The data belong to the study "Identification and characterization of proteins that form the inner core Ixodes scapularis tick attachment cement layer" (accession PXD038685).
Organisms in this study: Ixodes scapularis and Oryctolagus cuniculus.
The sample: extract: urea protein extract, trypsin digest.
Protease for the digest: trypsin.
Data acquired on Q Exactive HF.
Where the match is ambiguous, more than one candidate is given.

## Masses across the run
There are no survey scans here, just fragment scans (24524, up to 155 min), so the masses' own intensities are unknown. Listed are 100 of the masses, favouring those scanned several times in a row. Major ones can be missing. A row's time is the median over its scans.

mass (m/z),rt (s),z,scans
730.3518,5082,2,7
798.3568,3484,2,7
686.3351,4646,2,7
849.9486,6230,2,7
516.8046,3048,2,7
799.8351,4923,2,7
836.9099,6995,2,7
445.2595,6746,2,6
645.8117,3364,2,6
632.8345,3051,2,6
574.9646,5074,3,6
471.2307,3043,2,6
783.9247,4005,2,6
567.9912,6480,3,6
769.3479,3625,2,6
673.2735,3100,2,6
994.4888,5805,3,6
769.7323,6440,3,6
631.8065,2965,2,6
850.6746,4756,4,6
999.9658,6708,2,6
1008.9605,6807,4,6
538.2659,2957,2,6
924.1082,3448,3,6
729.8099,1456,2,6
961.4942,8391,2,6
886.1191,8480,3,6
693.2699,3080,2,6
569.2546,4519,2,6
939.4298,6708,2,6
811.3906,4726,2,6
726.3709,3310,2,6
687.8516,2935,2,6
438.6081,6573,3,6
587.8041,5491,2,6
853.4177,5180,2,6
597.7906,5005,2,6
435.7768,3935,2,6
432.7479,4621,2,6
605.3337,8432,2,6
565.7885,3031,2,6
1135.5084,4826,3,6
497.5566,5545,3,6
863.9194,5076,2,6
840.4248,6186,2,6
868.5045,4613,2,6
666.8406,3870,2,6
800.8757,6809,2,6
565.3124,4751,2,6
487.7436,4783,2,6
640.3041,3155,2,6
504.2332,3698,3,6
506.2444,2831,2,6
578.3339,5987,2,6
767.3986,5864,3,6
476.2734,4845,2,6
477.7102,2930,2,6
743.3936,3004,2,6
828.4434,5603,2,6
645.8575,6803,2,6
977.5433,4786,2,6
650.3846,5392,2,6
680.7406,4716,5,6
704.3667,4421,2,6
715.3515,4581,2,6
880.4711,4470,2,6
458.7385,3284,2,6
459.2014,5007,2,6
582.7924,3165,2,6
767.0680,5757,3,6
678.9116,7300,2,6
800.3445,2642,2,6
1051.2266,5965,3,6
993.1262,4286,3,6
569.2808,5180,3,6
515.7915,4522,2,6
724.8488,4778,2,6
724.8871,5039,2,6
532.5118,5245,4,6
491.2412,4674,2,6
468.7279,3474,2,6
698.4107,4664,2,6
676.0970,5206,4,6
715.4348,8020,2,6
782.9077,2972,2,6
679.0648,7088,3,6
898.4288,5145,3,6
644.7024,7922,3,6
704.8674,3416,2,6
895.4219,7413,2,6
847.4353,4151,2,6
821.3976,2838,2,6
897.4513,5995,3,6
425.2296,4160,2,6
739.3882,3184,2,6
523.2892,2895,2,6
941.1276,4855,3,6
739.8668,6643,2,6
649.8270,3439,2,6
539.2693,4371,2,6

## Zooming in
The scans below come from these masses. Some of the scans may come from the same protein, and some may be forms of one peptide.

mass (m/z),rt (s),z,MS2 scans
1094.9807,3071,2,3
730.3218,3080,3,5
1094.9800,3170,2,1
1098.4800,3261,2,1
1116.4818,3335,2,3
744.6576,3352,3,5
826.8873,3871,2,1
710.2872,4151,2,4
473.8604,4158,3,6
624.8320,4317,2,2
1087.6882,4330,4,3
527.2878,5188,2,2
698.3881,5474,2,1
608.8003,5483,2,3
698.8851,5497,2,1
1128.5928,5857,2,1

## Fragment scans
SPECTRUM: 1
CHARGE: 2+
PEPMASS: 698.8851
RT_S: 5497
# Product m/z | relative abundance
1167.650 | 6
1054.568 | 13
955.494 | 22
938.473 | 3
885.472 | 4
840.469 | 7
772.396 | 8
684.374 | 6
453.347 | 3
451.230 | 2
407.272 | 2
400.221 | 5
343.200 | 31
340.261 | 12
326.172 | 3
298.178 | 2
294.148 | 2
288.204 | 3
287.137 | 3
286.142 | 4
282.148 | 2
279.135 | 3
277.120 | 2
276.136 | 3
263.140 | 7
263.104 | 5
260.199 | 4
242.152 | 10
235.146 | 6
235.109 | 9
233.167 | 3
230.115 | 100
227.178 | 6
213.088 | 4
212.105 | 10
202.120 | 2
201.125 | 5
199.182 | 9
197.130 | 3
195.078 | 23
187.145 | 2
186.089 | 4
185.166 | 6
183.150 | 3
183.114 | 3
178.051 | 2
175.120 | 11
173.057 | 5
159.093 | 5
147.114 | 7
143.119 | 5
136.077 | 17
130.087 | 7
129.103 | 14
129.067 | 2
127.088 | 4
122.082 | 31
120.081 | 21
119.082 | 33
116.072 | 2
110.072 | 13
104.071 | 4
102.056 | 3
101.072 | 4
Sequence: TQLVN[+0.9840]GVNYFIK - 0.99
Protein: Putative cystatin type 1 (A0A4D5RX94)
What each peak is: {"imm. Q": 101.072, "imm. F": 120.081, "y1-H2O": 129.103, "y1-NH3": 130.087, "imm. Y": 136.077, "y1": 147.114, "internal-N[+0.9840]G": 173.057, "a2": 202.120, "b2-H2O": 212.105, "b2-NH3": 213.088, "b2": 230.115, "internal-QL": 242.152, "y2": 260.199, "b3-NH3": 326.172, "b3": 343.200, "y3": 407.272, "y5": 684.374, "y7": 840.469, "y8-NH3": 938.473, "y8": 955.494, "y9": 1054.568, "y10": 1167.650}

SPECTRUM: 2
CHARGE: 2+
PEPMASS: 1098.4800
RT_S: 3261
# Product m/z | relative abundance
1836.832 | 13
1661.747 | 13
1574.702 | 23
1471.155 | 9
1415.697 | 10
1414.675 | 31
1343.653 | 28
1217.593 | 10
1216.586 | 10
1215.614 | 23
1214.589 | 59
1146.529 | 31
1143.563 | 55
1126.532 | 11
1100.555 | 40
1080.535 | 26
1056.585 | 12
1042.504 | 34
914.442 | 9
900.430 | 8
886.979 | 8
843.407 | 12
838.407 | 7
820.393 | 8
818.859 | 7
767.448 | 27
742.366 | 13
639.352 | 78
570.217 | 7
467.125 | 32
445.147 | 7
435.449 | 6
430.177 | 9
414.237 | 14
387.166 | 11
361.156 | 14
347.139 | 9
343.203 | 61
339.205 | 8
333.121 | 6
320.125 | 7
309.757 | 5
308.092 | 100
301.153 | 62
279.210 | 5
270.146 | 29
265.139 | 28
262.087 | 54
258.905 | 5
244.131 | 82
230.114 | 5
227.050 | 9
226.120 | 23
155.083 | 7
Sequence: TC[+57.0215]VSSSC[+57.0215]AEATC[+57.0215]DKPQIGPQ - 0.99
Protein: Secreted cysteine rich protein, putative (8038126, B7QA06)
What each peak is: {"internal-GP": 155.083, "y2-H2O": 226.120, "y2": 244.131, "b2": 262.087, "y3": 301.153, "internal-PQI": 339.205, "internal-C[+57.0215]VS": 347.139, "b3": 361.156, "y4": 414.237, "b4-H2O": 430.177, "y6": 639.352, "y7": 767.448, "y9": 1042.504, "y10-NH3": 1126.532, "y10": 1143.563, "y11": 1214.589, "y12": 1343.653, "y13": 1414.675, "y14": 1574.702, "y15": 1661.747}

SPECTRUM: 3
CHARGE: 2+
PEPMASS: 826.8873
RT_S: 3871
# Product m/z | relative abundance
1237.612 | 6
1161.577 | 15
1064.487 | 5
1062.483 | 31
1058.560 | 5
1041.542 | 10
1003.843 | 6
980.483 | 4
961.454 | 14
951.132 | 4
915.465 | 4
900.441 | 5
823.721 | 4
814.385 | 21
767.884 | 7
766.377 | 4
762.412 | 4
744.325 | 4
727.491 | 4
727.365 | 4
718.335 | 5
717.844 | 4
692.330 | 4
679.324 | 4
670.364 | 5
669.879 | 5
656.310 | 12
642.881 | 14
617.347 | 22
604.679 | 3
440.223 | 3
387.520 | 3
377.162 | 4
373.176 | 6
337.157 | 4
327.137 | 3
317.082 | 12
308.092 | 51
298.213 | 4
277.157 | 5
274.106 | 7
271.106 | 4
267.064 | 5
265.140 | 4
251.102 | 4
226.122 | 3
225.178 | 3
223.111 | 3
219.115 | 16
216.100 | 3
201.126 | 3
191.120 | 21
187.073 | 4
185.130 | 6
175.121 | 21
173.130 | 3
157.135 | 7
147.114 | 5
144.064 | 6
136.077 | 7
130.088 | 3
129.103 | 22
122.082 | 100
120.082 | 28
Sequence: AFSGEVTFSAHQEDK - 0.99
Protein: Putative cystatin type 1 (A0A4D5RX94)
What each peak is: {"imm. F": 120.082, "y1-H2O": 129.103, "y1-NH3": 130.088, "y1": 147.114, "a2": 191.120, "b2": 219.115, "internal-SGE": 274.106, "y3-H2O": 373.176, "y5": 656.310, "b7": 692.330, "y13++": 717.844, "y7": 814.385, "y8": 961.454, "y9": 1062.483, "y10": 1161.577}

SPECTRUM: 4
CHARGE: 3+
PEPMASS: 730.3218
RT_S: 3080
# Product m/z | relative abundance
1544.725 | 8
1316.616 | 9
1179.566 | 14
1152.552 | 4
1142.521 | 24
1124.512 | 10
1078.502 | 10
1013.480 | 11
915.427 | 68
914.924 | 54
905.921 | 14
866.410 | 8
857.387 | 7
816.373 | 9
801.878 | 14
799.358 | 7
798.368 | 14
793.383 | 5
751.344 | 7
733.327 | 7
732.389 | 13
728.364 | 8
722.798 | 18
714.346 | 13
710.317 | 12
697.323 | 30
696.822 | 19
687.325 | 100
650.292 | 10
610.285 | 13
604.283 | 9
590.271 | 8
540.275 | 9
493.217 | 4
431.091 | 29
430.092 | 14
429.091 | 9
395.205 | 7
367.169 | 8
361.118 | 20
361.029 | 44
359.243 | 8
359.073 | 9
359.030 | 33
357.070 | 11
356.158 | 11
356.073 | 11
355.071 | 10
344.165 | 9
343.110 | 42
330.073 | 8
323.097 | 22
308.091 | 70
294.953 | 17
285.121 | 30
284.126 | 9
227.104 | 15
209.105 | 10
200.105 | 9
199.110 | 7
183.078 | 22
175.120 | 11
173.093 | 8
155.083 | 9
Sequence: EAC[+57.0215]PEGSAAHTYVEPPHAHE - 0.99
Protein: Secreted cysteine rich protein, putative (8038126, B7QA06)
What each peak is: {"a2": 173.093, "b2-H2O": 183.078, "internal-PE-CO": 199.110, "internal-AH": 209.105, "internal-PE": 227.104, "internal-PEG": 284.126, "y2": 285.121, "b3-H2O": 343.110, "y6++": 344.165, "y3": 356.158, "b3": 361.118, "y4": 493.217, "internal-PPHAH": 540.275, "y5": 590.271, "y17+++": 610.285, "y6": 687.325, "y7-H2O": 798.368, "y15++": 801.878, "y7": 816.373, "y16-H2O++": 857.387, "y17-H2O++": 905.921, "y17++": 914.924, "y8": 915.427, "y9": 1078.502, "y10": 1179.566, "y11": 1316.616}

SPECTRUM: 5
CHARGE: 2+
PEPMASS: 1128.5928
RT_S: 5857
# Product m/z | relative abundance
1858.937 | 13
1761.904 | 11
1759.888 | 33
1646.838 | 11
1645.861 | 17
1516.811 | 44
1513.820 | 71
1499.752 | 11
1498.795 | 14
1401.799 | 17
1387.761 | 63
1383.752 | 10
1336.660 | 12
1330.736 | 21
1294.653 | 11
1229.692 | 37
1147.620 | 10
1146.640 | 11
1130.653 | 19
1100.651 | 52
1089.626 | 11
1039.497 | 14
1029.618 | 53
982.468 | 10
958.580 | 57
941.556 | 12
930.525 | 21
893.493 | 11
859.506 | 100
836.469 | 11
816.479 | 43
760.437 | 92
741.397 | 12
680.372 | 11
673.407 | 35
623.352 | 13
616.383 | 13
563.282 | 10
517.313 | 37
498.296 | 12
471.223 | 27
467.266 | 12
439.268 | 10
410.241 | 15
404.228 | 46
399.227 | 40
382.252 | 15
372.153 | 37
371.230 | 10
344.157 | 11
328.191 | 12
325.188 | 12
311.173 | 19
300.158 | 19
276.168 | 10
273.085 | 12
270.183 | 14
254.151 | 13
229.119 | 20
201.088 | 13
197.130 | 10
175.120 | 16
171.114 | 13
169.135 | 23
Sequence: AEVVTNEPGTQSLNPANVIFR - 0.90
Protein: Cuticular protein, putative (IscW_ISCW024011, B7P6K6)
What each peak is: {"y1": 175.120, "b2": 201.088, "b3": 300.158, "a4": 371.230, "b4": 399.227, "y4-NH3": 517.313, "y12++": 680.372, "y7": 816.479, "y8": 930.525, "y14": 1513.820}
Likely also present: AVVEVNEEGTEAAVVSGVIGATR (2+, m/z 1129.10): b2 171.114, b3 270.183, y2 276.168, y4 404.228, b5 498.296, y6 616.383, y7 673.407, y8 760.437, y9 859.506, y10 958.580, y11 1029.618, y12 1100.651, y13 1229.692, y14 1330.736, y15 1387.761, y16 1516.811, y17 1645.861, y18 1759.888

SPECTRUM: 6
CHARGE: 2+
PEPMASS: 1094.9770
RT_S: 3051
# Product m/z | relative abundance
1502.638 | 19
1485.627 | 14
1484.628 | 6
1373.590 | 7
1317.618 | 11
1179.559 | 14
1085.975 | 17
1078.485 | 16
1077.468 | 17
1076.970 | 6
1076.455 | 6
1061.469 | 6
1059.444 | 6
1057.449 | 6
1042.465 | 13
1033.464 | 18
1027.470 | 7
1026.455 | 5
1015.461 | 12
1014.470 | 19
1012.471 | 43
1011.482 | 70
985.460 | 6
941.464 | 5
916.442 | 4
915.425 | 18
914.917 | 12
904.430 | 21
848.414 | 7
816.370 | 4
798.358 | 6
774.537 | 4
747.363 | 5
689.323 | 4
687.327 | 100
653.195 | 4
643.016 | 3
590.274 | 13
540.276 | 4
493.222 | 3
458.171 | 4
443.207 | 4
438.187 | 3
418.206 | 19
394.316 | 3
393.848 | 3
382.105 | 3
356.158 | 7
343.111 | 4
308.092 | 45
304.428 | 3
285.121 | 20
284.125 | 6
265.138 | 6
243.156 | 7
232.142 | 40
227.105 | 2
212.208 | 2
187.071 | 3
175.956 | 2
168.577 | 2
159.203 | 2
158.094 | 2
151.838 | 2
Same neutral mass as scan 4, at another charge and at about the same time. The peaks in common include that scan's y4, y5, y6, y7, y8, y9, y10 and y17++.
Sequence: EAC[+57.0215]PEGSAAHTYVEPPHAHE - 0.99
Protein: Secreted cysteine rich protein, putative (8038126, B7QA06)
What each peak is: {"internal-PEG": 284.125, "y2": 285.121, "b3-H2O": 343.111, "y3": 356.158, "b4": 458.171, "y4": 493.222, "y5": 590.274, "y6": 687.327, "y7-H2O": 798.358, "y7": 816.370, "y17++": 914.917, "y8": 915.425, "y9": 1078.485, "parent-H2O++": 1085.975, "y10": 1179.559, "b13": 1373.590, "b14-H2O": 1484.628, "b14": 1502.638}

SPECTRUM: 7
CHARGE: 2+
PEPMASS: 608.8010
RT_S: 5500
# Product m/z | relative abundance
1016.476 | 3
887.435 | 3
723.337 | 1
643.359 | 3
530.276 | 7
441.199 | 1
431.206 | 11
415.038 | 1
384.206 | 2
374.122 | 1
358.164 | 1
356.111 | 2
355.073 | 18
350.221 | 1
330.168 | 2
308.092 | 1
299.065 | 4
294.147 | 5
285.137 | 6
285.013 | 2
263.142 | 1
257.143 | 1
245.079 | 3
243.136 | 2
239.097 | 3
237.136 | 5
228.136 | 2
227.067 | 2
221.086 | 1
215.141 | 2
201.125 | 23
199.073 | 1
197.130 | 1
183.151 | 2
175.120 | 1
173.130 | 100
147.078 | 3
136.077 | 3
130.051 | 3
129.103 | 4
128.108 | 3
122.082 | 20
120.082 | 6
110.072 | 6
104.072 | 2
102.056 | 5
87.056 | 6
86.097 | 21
Sequence: SLEDEIVHFQ - 0.99
Protein: Putative cystatin type 1 (A0A4D5RX94)
What each peak is: {"imm. L/I": 86.097, "imm. E": 102.056, "imm. H": 110.072, "imm. F": 120.082, "y1-NH3": 130.051, "y1": 147.078, "a2": 173.130, "b2": 201.125, "internal-LE-CO": 215.141, "internal-ED-H2O": 227.067, "internal-VH": 237.136, "internal-LE": 243.136, "internal-ED": 245.079, "internal-HF-CO": 257.143, "internal-HF": 285.137, "y2": 294.147, "b3": 330.168, "internal-IVH": 350.221, "internal-EDE-H2O": 356.111, "internal-LED": 358.164, "internal-EDE": 374.122, "internal-VHF": 384.206, "y3": 431.206, "y4": 530.276, "y5": 643.359, "y7": 887.435, "y8": 1016.476}

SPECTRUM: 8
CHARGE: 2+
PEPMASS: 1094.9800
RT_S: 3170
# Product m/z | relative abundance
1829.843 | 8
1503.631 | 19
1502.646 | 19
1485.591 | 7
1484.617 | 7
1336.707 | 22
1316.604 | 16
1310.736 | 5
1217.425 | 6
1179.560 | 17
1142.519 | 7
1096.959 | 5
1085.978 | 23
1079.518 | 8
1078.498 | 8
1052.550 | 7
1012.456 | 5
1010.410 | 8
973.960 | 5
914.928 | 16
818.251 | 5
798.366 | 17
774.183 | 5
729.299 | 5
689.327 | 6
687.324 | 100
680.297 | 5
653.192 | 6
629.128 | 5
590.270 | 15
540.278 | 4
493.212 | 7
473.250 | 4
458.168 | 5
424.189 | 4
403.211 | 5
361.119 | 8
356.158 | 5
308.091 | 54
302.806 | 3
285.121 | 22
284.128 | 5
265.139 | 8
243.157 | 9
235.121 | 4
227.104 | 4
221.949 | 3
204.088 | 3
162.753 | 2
Same neutral mass as scan 4, at another charge. Shared peaks include that scan's y3, y4, y5, y6, y9, y10, y11 and y17++.
Sequence: EAC[+57.0215]PEGSAAHTYVEPPHAHE - 0.99
Protein: Secreted cysteine rich protein, putative (8038126, B7QA06)
What each peak is: {"internal-PE": 227.104, "internal-PH": 235.121, "internal-PEG": 284.128, "y2": 285.121, "y3": 356.158, "b3": 361.119, "internal-PPHA": 403.211, "b4": 458.168, "y4": 493.212, "y5": 590.270, "y6": 687.324, "y7-H2O": 798.366, "y17++": 914.928, "b10": 1010.410, "b19-H2O++": 1012.456, "y9": 1078.498, "parent-H2O++": 1085.978, "y10": 1179.560, "y11": 1316.604, "b14-H2O": 1484.617, "b14": 1502.646}

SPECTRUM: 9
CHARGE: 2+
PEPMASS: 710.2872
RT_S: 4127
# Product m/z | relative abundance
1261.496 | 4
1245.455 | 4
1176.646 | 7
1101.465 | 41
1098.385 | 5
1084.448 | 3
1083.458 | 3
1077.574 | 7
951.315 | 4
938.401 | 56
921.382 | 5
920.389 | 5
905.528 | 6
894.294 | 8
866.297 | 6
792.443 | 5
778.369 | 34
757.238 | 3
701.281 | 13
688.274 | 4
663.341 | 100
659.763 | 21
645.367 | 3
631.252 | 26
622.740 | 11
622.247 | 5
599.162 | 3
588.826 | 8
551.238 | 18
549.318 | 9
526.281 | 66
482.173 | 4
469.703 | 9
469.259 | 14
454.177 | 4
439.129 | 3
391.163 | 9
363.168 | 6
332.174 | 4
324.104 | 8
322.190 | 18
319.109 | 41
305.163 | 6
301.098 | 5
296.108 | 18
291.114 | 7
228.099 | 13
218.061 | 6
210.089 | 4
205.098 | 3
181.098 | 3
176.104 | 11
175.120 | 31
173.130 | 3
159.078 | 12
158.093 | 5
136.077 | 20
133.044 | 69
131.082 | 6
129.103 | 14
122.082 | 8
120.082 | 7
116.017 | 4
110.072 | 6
Sequence: TGC[+57.0215]YC[+57.0215]DHGFFR - 0.99
Protein: Secreted cysteine rich protein, putative (8038126, B7QA06)
What each peak is: {"imm. H": 110.072, "imm. F": 120.082, "a2": 131.082, "imm. C(cam)": 133.044, "imm. Y": 136.077, "y1-NH3": 158.093, "b2": 159.078, "y1": 175.120, "internal-GF": 205.098, "internal-GC[+57.0215]": 218.061, "a3": 291.114, "internal-C[+57.0215]Y-CO": 296.108, "b3-H2O": 301.098, "y2-NH3": 305.163, "b3": 319.109, "y2": 322.190, "internal-C[+57.0215]Y": 324.104, "y5++": 332.174, "internal-YC[+57.0215]D": 439.129, "a4": 454.177, "y3": 469.259, "y7++": 469.703, "b4": 482.173, "y4": 526.281, "y8++": 551.238, "internal-C[+57.0215]YC[+57.0215]D": 599.162, "y9-H2O++": 622.247, "y9-NH3++": 622.740, "y9++": 631.252, "y10++": 659.763, "y5": 663.341, "parent-H2O++": 701.281, "b6": 757.238, "y6": 778.369, "a7": 866.297, "b7": 894.294, "y7-H2O": 920.389, "y7-NH3": 921.382, "y7": 938.401, "b8": 951.315, "y8-H2O": 1083.458, "y8-NH3": 1084.448, "b9": 1098.385, "y8": 1101.465, "b10": 1245.455, "y9": 1261.496}
Likely also present: KIVGDIKDFQVR (2+, m/z 709.42): y4 549.318, y6 792.443, y7 905.528, y9 1077.574, y10 1176.646

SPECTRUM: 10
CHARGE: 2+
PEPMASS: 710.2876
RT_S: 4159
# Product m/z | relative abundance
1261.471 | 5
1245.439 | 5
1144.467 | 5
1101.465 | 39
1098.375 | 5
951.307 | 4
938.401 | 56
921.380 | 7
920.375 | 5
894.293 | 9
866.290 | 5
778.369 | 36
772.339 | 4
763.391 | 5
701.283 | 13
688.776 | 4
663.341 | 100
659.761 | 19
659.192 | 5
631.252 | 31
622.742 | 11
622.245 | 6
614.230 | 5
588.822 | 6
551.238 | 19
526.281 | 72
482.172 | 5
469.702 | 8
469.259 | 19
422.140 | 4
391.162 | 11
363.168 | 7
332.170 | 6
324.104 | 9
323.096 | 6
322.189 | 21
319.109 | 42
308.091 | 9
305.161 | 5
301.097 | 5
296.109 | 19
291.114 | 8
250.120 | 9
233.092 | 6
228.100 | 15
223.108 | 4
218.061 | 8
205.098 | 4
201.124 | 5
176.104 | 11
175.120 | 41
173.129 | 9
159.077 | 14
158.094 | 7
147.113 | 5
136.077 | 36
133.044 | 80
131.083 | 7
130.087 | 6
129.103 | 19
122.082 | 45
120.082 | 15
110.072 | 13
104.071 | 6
The same precursor as scan 9. The peaks in common include that scan's y5++, y6, y7, y7++, y8, y8++, y9++ and y10++.
Sequence: TGC[+57.0215]YC[+57.0215]DHGFFR - 0.99
Protein: Secreted cysteine rich protein, putative (8038126, B7QA06)
What each peak is: {"imm. H": 110.072, "imm. F": 120.082, "a2": 131.083, "imm. C(cam)": 133.044, "imm. Y": 136.077, "y1-NH3": 158.094, "b2": 159.077, "y1": 175.120, "internal-GF": 205.098, "internal-GC[+57.0215]": 218.061, "a3": 291.114, "internal-C[+57.0215]Y-CO": 296.109, "b3-H2O": 301.097, "y2-NH3": 305.161, "b3": 319.109, "y2": 322.189, "internal-C[+57.0215]Y": 324.104, "y5++": 332.170, "y3": 469.259, "y7++": 469.702, "b4": 482.172, "y4": 526.281, "y8++": 551.238, "b10-H2O++": 614.230, "y9-H2O++": 622.245, "y9-NH3++": 622.742, "y9++": 631.252, "y10++": 659.761, "y5": 663.341, "parent-H2O++": 701.283, "y6": 778.369, "b7": 894.293, "y7-NH3": 921.380, "y7": 938.401, "b8": 951.307, "b9": 1098.375, "y8": 1101.465}

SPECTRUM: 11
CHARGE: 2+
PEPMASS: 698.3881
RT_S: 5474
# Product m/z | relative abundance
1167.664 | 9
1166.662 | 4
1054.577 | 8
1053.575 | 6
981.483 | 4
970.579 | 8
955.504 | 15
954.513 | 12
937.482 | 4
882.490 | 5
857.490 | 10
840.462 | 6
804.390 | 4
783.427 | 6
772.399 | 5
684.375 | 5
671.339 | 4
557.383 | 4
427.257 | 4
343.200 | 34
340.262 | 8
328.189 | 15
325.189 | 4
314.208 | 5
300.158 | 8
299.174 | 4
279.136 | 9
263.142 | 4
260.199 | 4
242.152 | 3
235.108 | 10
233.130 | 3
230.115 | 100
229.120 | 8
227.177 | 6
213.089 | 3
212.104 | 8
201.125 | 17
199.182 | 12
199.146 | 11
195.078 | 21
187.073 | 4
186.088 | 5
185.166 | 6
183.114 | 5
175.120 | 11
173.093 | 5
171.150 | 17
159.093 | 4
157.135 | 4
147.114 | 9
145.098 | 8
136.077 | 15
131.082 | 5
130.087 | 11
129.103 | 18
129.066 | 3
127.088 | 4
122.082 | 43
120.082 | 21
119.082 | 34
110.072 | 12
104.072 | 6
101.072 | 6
Against scan 1, the neutral mass is about 0.99 Da lighter. Shared peaks include that scan's b2, b3, y1, y2, y5 and y7. Moved by the same mass: that scan's y8 to 954.513, y9 to 1053.575, y10 to 1166.662.
Sequence: TQLVNGVNYFIK - 0.99
Protein: Putative cystatin type 1 (A0A4D5RX94)
What each peak is: {"imm. Q": 101.072, "imm. F": 120.082, "y1-H2O": 129.103, "y1-NH3": 130.087, "imm. Y": 136.077, "y1": 147.114, "b2-H2O": 212.104, "b2-NH3": 213.089, "b2": 230.115, "y2": 260.199, "b3-H2O": 325.189, "b3": 343.200, "y5": 684.375, "y7": 840.462, "y8-NH3": 937.482, "y8": 954.513, "y9": 1053.575, "y10": 1166.662}

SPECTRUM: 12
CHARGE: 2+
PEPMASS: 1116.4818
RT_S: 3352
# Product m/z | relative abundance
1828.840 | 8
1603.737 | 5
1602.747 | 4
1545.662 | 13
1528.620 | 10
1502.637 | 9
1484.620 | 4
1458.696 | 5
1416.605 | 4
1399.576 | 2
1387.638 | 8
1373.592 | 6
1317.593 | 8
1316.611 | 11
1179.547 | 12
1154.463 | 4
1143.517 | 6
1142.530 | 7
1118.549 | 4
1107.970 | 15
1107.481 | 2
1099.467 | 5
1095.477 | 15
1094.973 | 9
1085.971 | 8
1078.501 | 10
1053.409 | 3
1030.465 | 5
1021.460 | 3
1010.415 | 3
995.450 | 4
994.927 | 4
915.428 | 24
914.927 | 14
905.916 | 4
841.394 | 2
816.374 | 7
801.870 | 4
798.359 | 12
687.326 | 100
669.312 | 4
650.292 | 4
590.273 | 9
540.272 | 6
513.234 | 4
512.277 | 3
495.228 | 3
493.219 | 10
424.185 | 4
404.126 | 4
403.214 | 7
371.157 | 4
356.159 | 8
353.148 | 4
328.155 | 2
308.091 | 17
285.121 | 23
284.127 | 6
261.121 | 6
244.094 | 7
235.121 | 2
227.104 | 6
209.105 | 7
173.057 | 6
Compared with scan 8, this peptide measures about 43.00 Da heavier. Shared peaks include that scan's y3, y4, y5, y6, y9, y10, y11 and y17++. Moved by the same mass: scan 8's b3 to 404.126, b10 to 1053.409, b14 to 1545.662.
Sequence: [+43.0058]-EAC[+57.0215]PEGSAAHTYVEPPHAHE - 0.90
Protein: Secreted cysteine rich protein, putative (8038126, B7QA06)
What each peak is: {"b1": 173.057, "internal-AH": 209.105, "internal-PE": 227.104, "internal-PH": 235.121, "b2": 244.094, "internal-PEG": 284.127, "y2": 285.121, "y3": 356.159, "internal-PEGS": 371.157, "internal-PPHA": 403.214, "b3": 404.126, "y4": 493.219, "internal-PEGSAA": 513.234, "internal-PPHAH": 540.272, "y5": 590.273, "y6-H2O": 669.312, "y6": 687.326, "y7-H2O": 798.359, "y15++": 801.870, "y7": 816.374, "y17-H2O++": 905.916, "y17++": 914.927, "y8": 915.428, "y18++": 994.927, "y19-H2O++": 1021.460, "y19++": 1030.465, "b10": 1053.409, "y9": 1078.501, "parent-H2O++": 1107.481, "parent-NH3++": 1107.970, "b11": 1154.463, "y10": 1179.547, "y11": 1316.611, "y12": 1387.638, "b13": 1416.605, "y13": 1458.696, "b14": 1545.662, "y15": 1602.747, "y17": 1828.840}

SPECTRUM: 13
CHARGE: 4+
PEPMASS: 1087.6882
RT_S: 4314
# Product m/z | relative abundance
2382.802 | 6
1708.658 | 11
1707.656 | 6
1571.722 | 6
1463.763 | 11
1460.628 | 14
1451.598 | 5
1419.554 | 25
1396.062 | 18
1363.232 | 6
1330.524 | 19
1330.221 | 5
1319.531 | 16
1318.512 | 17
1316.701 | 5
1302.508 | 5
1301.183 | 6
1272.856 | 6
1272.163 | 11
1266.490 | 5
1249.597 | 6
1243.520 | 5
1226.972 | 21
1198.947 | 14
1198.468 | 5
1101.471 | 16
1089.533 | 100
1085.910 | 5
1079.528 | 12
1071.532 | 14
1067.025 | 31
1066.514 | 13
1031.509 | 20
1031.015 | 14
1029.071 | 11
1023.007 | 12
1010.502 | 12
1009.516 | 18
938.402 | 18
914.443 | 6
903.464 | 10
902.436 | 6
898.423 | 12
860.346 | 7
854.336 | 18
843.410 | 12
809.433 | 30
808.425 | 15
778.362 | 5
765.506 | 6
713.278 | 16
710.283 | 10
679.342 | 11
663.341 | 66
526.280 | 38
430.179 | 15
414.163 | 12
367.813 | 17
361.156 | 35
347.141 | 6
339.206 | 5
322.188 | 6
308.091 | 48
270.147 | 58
Compared with scan 10, this peptide measures about 2928.16 Da heavier. The peaks in common include scan 10's y2, y4, y5, y6, y7 and y8.
Sequence: TC[+57.0215]VSSSC[+57.0215]AEATC[+57.0215]DKPQIGPQC[+57.0215]TSDC[+57.0215]QTGC[+57.0215]YC[+57.0215]DHGFFR - 0.90
Protein: Secreted cysteine rich protein, putative (8038126, B7QA06)
What each peak is: {"y2": 322.188, "internal-PQI": 339.206, "internal-C[+57.0215]VS": 347.141, "b3": 361.156, "b4-H2O": 430.179, "y4": 526.280, "y5": 663.341, "y11++": 710.283, "y6": 778.362, "y13++": 854.336, "y7": 938.402, "y17++": 1085.910, "y8": 1101.471, "y19++": 1198.468, "y20++": 1226.972, "y10": 1318.512, "y23++": 1396.062, "y11": 1419.554, "y24-NH3++": 1451.598, "y13": 1707.656, "y13 isotope": 1708.658}

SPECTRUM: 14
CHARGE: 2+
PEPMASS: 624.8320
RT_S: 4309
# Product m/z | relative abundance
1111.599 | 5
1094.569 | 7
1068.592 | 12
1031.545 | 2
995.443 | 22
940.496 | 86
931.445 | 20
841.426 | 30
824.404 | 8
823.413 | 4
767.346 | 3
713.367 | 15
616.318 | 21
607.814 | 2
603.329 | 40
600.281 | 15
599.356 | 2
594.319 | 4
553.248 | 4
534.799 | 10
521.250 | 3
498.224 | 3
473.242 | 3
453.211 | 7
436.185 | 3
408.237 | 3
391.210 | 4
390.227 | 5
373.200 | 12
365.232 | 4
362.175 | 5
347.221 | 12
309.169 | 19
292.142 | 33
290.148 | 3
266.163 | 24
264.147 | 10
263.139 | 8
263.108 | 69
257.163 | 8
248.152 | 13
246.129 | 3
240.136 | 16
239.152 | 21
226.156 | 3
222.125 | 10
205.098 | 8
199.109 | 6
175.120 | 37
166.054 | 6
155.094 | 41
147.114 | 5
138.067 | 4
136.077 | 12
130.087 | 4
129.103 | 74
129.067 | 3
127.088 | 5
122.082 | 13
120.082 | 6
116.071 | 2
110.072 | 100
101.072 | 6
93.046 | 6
Sequence: not identified

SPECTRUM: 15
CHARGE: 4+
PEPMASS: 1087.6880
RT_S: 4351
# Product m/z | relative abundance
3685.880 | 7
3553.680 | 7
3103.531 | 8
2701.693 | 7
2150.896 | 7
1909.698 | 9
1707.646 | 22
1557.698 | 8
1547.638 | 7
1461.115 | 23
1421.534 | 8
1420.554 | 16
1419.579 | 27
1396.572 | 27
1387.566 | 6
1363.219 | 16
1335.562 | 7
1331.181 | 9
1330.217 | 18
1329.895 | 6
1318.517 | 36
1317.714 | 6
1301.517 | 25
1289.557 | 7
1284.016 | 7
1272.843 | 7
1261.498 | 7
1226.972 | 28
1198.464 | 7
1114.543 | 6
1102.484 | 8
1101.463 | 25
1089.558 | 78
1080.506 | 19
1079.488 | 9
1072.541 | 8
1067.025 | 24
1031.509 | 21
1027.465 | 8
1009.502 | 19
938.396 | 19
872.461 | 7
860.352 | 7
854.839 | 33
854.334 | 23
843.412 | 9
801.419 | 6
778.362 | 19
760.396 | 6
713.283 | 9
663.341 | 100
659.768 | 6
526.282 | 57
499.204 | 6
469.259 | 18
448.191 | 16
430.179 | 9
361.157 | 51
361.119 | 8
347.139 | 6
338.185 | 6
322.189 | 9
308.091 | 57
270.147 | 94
Same precursor as scan 13. Recurring here: that scan's y7, y8, y10, y11, y13, y13++, y19++ and y20++.
Sequence: TC[+57.0215]VSSSC[+57.0215]AEATC[+57.0215]DKPQIGPQC[+57.0215]TSDC[+57.0215]QTGC[+57.0215]YC[+57.0215]DHGFFR - 0.90
Protein: Secreted cysteine rich protein, putative (8038126, B7QA06)
What each peak is: {"y2": 322.189, "internal-C[+57.0215]VS": 347.139, "internal-C[+57.0215]AE": 361.119, "b3": 361.157, "b4-H2O": 430.179, "b4": 448.191, "y3": 469.259, "y4": 526.282, "y10++": 659.768, "y5": 663.341, "y6": 778.362, "y13++": 854.334, "y13++ isotope": 854.839, "y7": 938.396, "y8": 1101.463, "y19++": 1198.464, "y20++": 1226.972, "y9": 1261.498, "y10-NH3": 1301.517, "y10": 1318.517, "y23-NH3++": 1387.566, "y11": 1419.579, "y12": 1547.638, "y13": 1707.646, "y15": 1909.698}

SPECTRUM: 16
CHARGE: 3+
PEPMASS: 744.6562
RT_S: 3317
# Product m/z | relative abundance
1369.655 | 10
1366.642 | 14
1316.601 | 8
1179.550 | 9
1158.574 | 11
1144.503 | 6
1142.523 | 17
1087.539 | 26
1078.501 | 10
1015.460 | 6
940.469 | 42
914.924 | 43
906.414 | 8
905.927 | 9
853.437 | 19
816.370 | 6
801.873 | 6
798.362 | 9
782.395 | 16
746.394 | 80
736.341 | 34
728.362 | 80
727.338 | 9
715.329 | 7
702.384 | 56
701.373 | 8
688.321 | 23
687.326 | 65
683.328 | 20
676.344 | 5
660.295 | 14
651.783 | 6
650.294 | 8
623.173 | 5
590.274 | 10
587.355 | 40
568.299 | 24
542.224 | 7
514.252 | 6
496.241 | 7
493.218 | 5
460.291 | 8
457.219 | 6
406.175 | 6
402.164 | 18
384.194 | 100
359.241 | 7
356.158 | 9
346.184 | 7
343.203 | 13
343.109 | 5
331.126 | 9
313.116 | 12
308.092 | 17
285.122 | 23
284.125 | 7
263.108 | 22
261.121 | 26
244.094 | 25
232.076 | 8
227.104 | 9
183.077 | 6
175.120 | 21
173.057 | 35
Same neutral mass as scan 12, in a different charge state. The peaks in common include that scan's y5, y6, y7, y9, y10, y11, y15++ and y17++.
Sequence: [+43.0058]-EAC[+57.0215]PEGSAAHTYVEPPHAHE - 0.90
Protein: Secreted cysteine rich protein, putative (8038126, B7QA06)
What each peak is: {"b1": 173.057, "b2": 244.094, "internal-PEG": 284.125, "y2": 285.122, "y3": 356.158, "y4": 493.218, "y5": 590.274, "y6": 687.326, "y7-H2O": 798.362, "y15++": 801.873, "y7": 816.370, "y17++": 914.924, "y9": 1078.501, "y10": 1179.550, "y11": 1316.601}

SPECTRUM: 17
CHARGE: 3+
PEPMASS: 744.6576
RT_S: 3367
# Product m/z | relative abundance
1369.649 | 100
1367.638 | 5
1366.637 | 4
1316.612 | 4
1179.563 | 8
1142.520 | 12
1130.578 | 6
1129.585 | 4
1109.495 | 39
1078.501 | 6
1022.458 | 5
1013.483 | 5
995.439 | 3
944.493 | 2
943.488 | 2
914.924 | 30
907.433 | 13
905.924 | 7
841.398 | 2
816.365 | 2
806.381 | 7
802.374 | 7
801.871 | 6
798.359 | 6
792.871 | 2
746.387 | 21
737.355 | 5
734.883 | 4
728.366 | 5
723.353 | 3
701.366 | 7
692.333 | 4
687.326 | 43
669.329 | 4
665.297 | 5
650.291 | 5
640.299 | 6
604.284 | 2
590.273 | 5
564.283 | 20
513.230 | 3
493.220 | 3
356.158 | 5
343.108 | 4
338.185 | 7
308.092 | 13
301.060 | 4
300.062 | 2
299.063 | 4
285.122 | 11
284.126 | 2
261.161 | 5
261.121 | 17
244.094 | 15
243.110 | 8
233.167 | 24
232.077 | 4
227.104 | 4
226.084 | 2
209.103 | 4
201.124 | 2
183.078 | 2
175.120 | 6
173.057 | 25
Same neutral mass as scan 12, in a different charge state and at about the same time. Shared peaks include scan 12's y5, y6, y7, y9, y10, y11, y15++ and y17++.
Sequence: [+43.0058]-EAC[+57.0215]PEGSAAHTYVEPPHAHE - 0.90
Protein: Secreted cysteine rich protein, putative (8038126, B7QA06)
What each peak is: {"b1": 173.057, "internal-AH": 209.103, "b2-H2O": 226.084, "internal-PE": 227.104, "internal-AC[+57.0215]": 232.077, "b2": 244.094, "internal-PEG": 284.126, "y2": 285.122, "y3": 356.158, "y4": 493.220, "internal-PEGSAA": 513.230, "y5": 590.273, "y6": 687.326, "y15-H2O++": 792.871, "y7-H2O": 798.359, "y15++": 801.871, "y15++ isotope": 802.374, "y7": 816.365, "y17-H2O++": 905.924, "y17++": 914.924, "y9": 1078.501, "y10": 1179.563, "y11": 1316.612, "y12-H2O": 1369.649}

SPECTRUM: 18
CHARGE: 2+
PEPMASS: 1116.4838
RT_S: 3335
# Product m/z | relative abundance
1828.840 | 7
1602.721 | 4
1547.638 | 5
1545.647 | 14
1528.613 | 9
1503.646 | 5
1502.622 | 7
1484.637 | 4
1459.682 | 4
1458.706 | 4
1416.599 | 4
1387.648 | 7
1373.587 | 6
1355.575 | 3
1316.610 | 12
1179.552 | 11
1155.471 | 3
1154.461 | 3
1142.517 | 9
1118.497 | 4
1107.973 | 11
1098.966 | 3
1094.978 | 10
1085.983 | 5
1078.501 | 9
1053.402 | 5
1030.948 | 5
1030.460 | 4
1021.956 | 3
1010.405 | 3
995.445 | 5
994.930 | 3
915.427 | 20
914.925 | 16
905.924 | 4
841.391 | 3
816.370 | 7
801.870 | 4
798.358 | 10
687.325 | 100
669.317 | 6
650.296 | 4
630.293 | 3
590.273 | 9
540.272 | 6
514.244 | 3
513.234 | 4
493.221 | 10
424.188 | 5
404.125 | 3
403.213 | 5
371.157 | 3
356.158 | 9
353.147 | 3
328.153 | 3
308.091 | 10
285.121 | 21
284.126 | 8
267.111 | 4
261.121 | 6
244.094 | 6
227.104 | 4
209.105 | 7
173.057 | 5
Same neutral mass as scan 17, at another charge. Shared peaks include scan 17's y5, y6, y7, y9, y10, y11, y15++ and y17++.
Sequence: [+43.0058]-EAC[+57.0215]PEGSAAHTYVEPPHAHE - 0.90
Protein: Secreted cysteine rich protein, putative (8038126, B7QA06)
What each peak is: {"b1": 173.057, "internal-AH": 209.105, "internal-PE": 227.104, "b2": 244.094, "y2-H2O": 267.111, "internal-PEG": 284.126, "y2": 285.121, "y3": 356.158, "internal-PEGS": 371.157, "internal-PPHA": 403.213, "b3": 404.125, "y4": 493.221, "internal-PEGSAA": 513.234, "internal-PPHAH": 540.272, "y5": 590.273, "y6-H2O": 669.317, "y6": 687.325, "y7-H2O": 798.358, "y15++": 801.870, "y7": 816.370, "y17-H2O++": 905.924, "y17++": 914.925, "y17++ isotope": 915.427, "y18++": 994.930, "y19++": 1030.460, "b10": 1053.402, "y9": 1078.501, "parent-NH3++": 1107.973, "b11": 1154.461, "b11 isotope": 1155.471, "y10": 1179.552, "y11": 1316.610, "y12": 1387.648, "b13": 1416.599, "b14": 1545.647, "y17": 1828.840}

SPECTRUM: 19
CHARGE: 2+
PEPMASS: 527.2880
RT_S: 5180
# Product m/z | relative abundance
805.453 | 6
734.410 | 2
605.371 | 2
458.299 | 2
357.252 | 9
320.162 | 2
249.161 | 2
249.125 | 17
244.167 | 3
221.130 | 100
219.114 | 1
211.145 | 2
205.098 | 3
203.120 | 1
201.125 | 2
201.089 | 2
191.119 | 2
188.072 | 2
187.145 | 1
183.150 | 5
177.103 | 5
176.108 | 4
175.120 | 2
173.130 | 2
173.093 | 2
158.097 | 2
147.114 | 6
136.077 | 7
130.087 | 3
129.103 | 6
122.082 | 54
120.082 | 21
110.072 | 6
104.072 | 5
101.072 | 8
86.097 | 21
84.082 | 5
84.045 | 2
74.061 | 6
Sequence: TFAEFTPLK - 0.99
Protein: Putative cystatin type 1 (A0A4D5RX94)
What each peak is: {"a1": 74.061, "imm. E-H2O": 84.045, "imm. K-NH3": 84.082, "imm. L/I": 86.097, "imm. F": 120.082, "y1-H2O": 129.103, "y1-NH3": 130.087, "y1": 147.114, "internal-AE-CO": 173.093, "internal-PL-CO": 183.150, "internal-FA-CO": 191.119, "internal-AE": 201.089, "internal-PL": 211.145, "internal-FA": 219.114, "a2": 221.130, "b2": 249.125, "b3": 320.162, "y3": 357.252, "y4": 458.299, "y5": 605.371, "y6": 734.410, "y7": 805.453}

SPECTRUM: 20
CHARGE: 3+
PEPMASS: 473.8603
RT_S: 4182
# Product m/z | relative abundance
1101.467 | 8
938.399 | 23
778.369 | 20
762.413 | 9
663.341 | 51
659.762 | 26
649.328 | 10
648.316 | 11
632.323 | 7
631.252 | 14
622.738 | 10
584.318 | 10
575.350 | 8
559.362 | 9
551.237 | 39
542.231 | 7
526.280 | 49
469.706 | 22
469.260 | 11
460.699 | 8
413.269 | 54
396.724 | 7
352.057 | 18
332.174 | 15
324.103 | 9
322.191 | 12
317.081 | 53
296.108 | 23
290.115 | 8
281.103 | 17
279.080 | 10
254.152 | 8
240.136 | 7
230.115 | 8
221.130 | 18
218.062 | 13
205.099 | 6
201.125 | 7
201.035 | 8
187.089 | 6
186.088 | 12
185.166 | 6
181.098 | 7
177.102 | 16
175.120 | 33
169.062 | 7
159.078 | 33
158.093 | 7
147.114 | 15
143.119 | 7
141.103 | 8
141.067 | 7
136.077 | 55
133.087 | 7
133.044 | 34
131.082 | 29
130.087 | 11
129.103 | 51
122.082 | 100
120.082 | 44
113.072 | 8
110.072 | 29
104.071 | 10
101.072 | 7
Same neutral mass as scan 9, at another charge. Shared peaks include scan 9's y5++, y6, y7, y7++, y8, y8++, y9++ and y10++.
Sequence: TGC[+57.0215]YC[+57.0215]DHGFFR - 0.99
Protein: Secreted cysteine rich protein, putative (8038126, B7QA06)
What each peak is: {"imm. H": 110.072, "imm. F": 120.082, "a2": 131.082, "imm. C(cam)": 133.044, "imm. Y": 136.077, "b2-H2O": 141.067, "y1-NH3": 158.093, "b2": 159.078, "y1": 175.120, "internal-GF-CO": 177.102, "internal-GF": 205.099, "internal-GC[+57.0215]": 218.062, "internal-C[+57.0215]Y-CO": 296.108, "y2": 322.191, "internal-C[+57.0215]Y": 324.103, "y5++": 332.174, "y7-H2O++": 460.699, "y3": 469.260, "y7++": 469.706, "y4": 526.280, "y8-H2O++": 542.231, "y8++": 551.237, "y9-NH3++": 622.738, "y9++": 631.252, "y10++": 659.762, "y5": 663.341, "y6": 778.369, "y7": 938.399, "y8": 1101.467}

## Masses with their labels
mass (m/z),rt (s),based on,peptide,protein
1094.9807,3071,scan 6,EAC[+57.0215]PEGSAAHTYVEPPHAHE,"Secreted cysteine rich protein, putative (B7QA06)"
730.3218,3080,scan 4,EAC[+57.0215]PEGSAAHTYVEPPHAHE,"Secreted cysteine rich protein, putative (B7QA06)"
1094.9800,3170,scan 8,EAC[+57.0215]PEGSAAHTYVEPPHAHE,"Secreted cysteine rich protein, putative (B7QA06)"
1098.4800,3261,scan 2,TC[+57.0215]VSSSC[+57.0215]AEATC[+57.0215]DKPQIGPQ,"Secreted cysteine rich protein, putative (B7QA06)"
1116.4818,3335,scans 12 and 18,[+43.0058]-EAC[+57.0215]PEGSAAHTYVEPPHAHE,"Secreted cysteine rich protein, putative (B7QA06)"
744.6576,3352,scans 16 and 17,[+43.0058]-EAC[+57.0215]PEGSAAHTYVEPPHAHE,"Secreted cysteine rich protein, putative (B7QA06)"
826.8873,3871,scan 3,AFSGEVTFSAHQEDK,Putative cystatin type 1 (A0A4D5RX94)
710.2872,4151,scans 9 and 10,TGC[+57.0215]YC[+57.0215]DHGFFR,"Secreted cysteine rich protein, putative (B7QA06)"
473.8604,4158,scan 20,TGC[+57.0215]YC[+57.0215]DHGFFR,"Secreted cysteine rich protein, putative (B7QA06)"
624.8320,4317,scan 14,no label,-
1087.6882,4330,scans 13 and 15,TC[+57.0215]VSSSC[+57.0215]AEATC[+57.0215]DKPQIGPQC[+57.0215]TSDC[+57.0215]QTGC[+57.0215]YC[+57.0215]DHGFFR,"Secreted cysteine rich protein, putative (B7QA06)"
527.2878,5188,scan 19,TFAEFTPLK,Putative cystatin type 1 (A0A4D5RX94)
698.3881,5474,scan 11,TQLVNGVNYFIK,Putative cystatin type 1 (A0A4D5RX94)
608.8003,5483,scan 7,SLEDEIVHFQ,Putative cystatin type 1 (A0A4D5RX94)
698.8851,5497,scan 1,TQLVN[+0.9840]GVNYFIK,Putative cystatin type 1 (A0A4D5RX94)
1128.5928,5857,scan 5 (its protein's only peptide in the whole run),AEVVTNEPGTQSLNPANVIFR,"Cuticular protein, putative (B7P6K6) (rests on one peptide)"

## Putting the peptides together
- Scans 1, 3, 7, 11 and 19: 4 peptides of Putative cystatin type 1 (A0A4D5RX94). These scans cover residues 37-45, 48-59 and 75-99 of its 99 residues.
- Scans 2, 4, 6, 8, 9, 10, 12, 13, 15, 16, 17, 18 and 20: 4 peptides of Secreted cysteine rich protein, putative (8038126, B7QA06). These scans cover residues 42-78 and 88-107 of its 107 residues.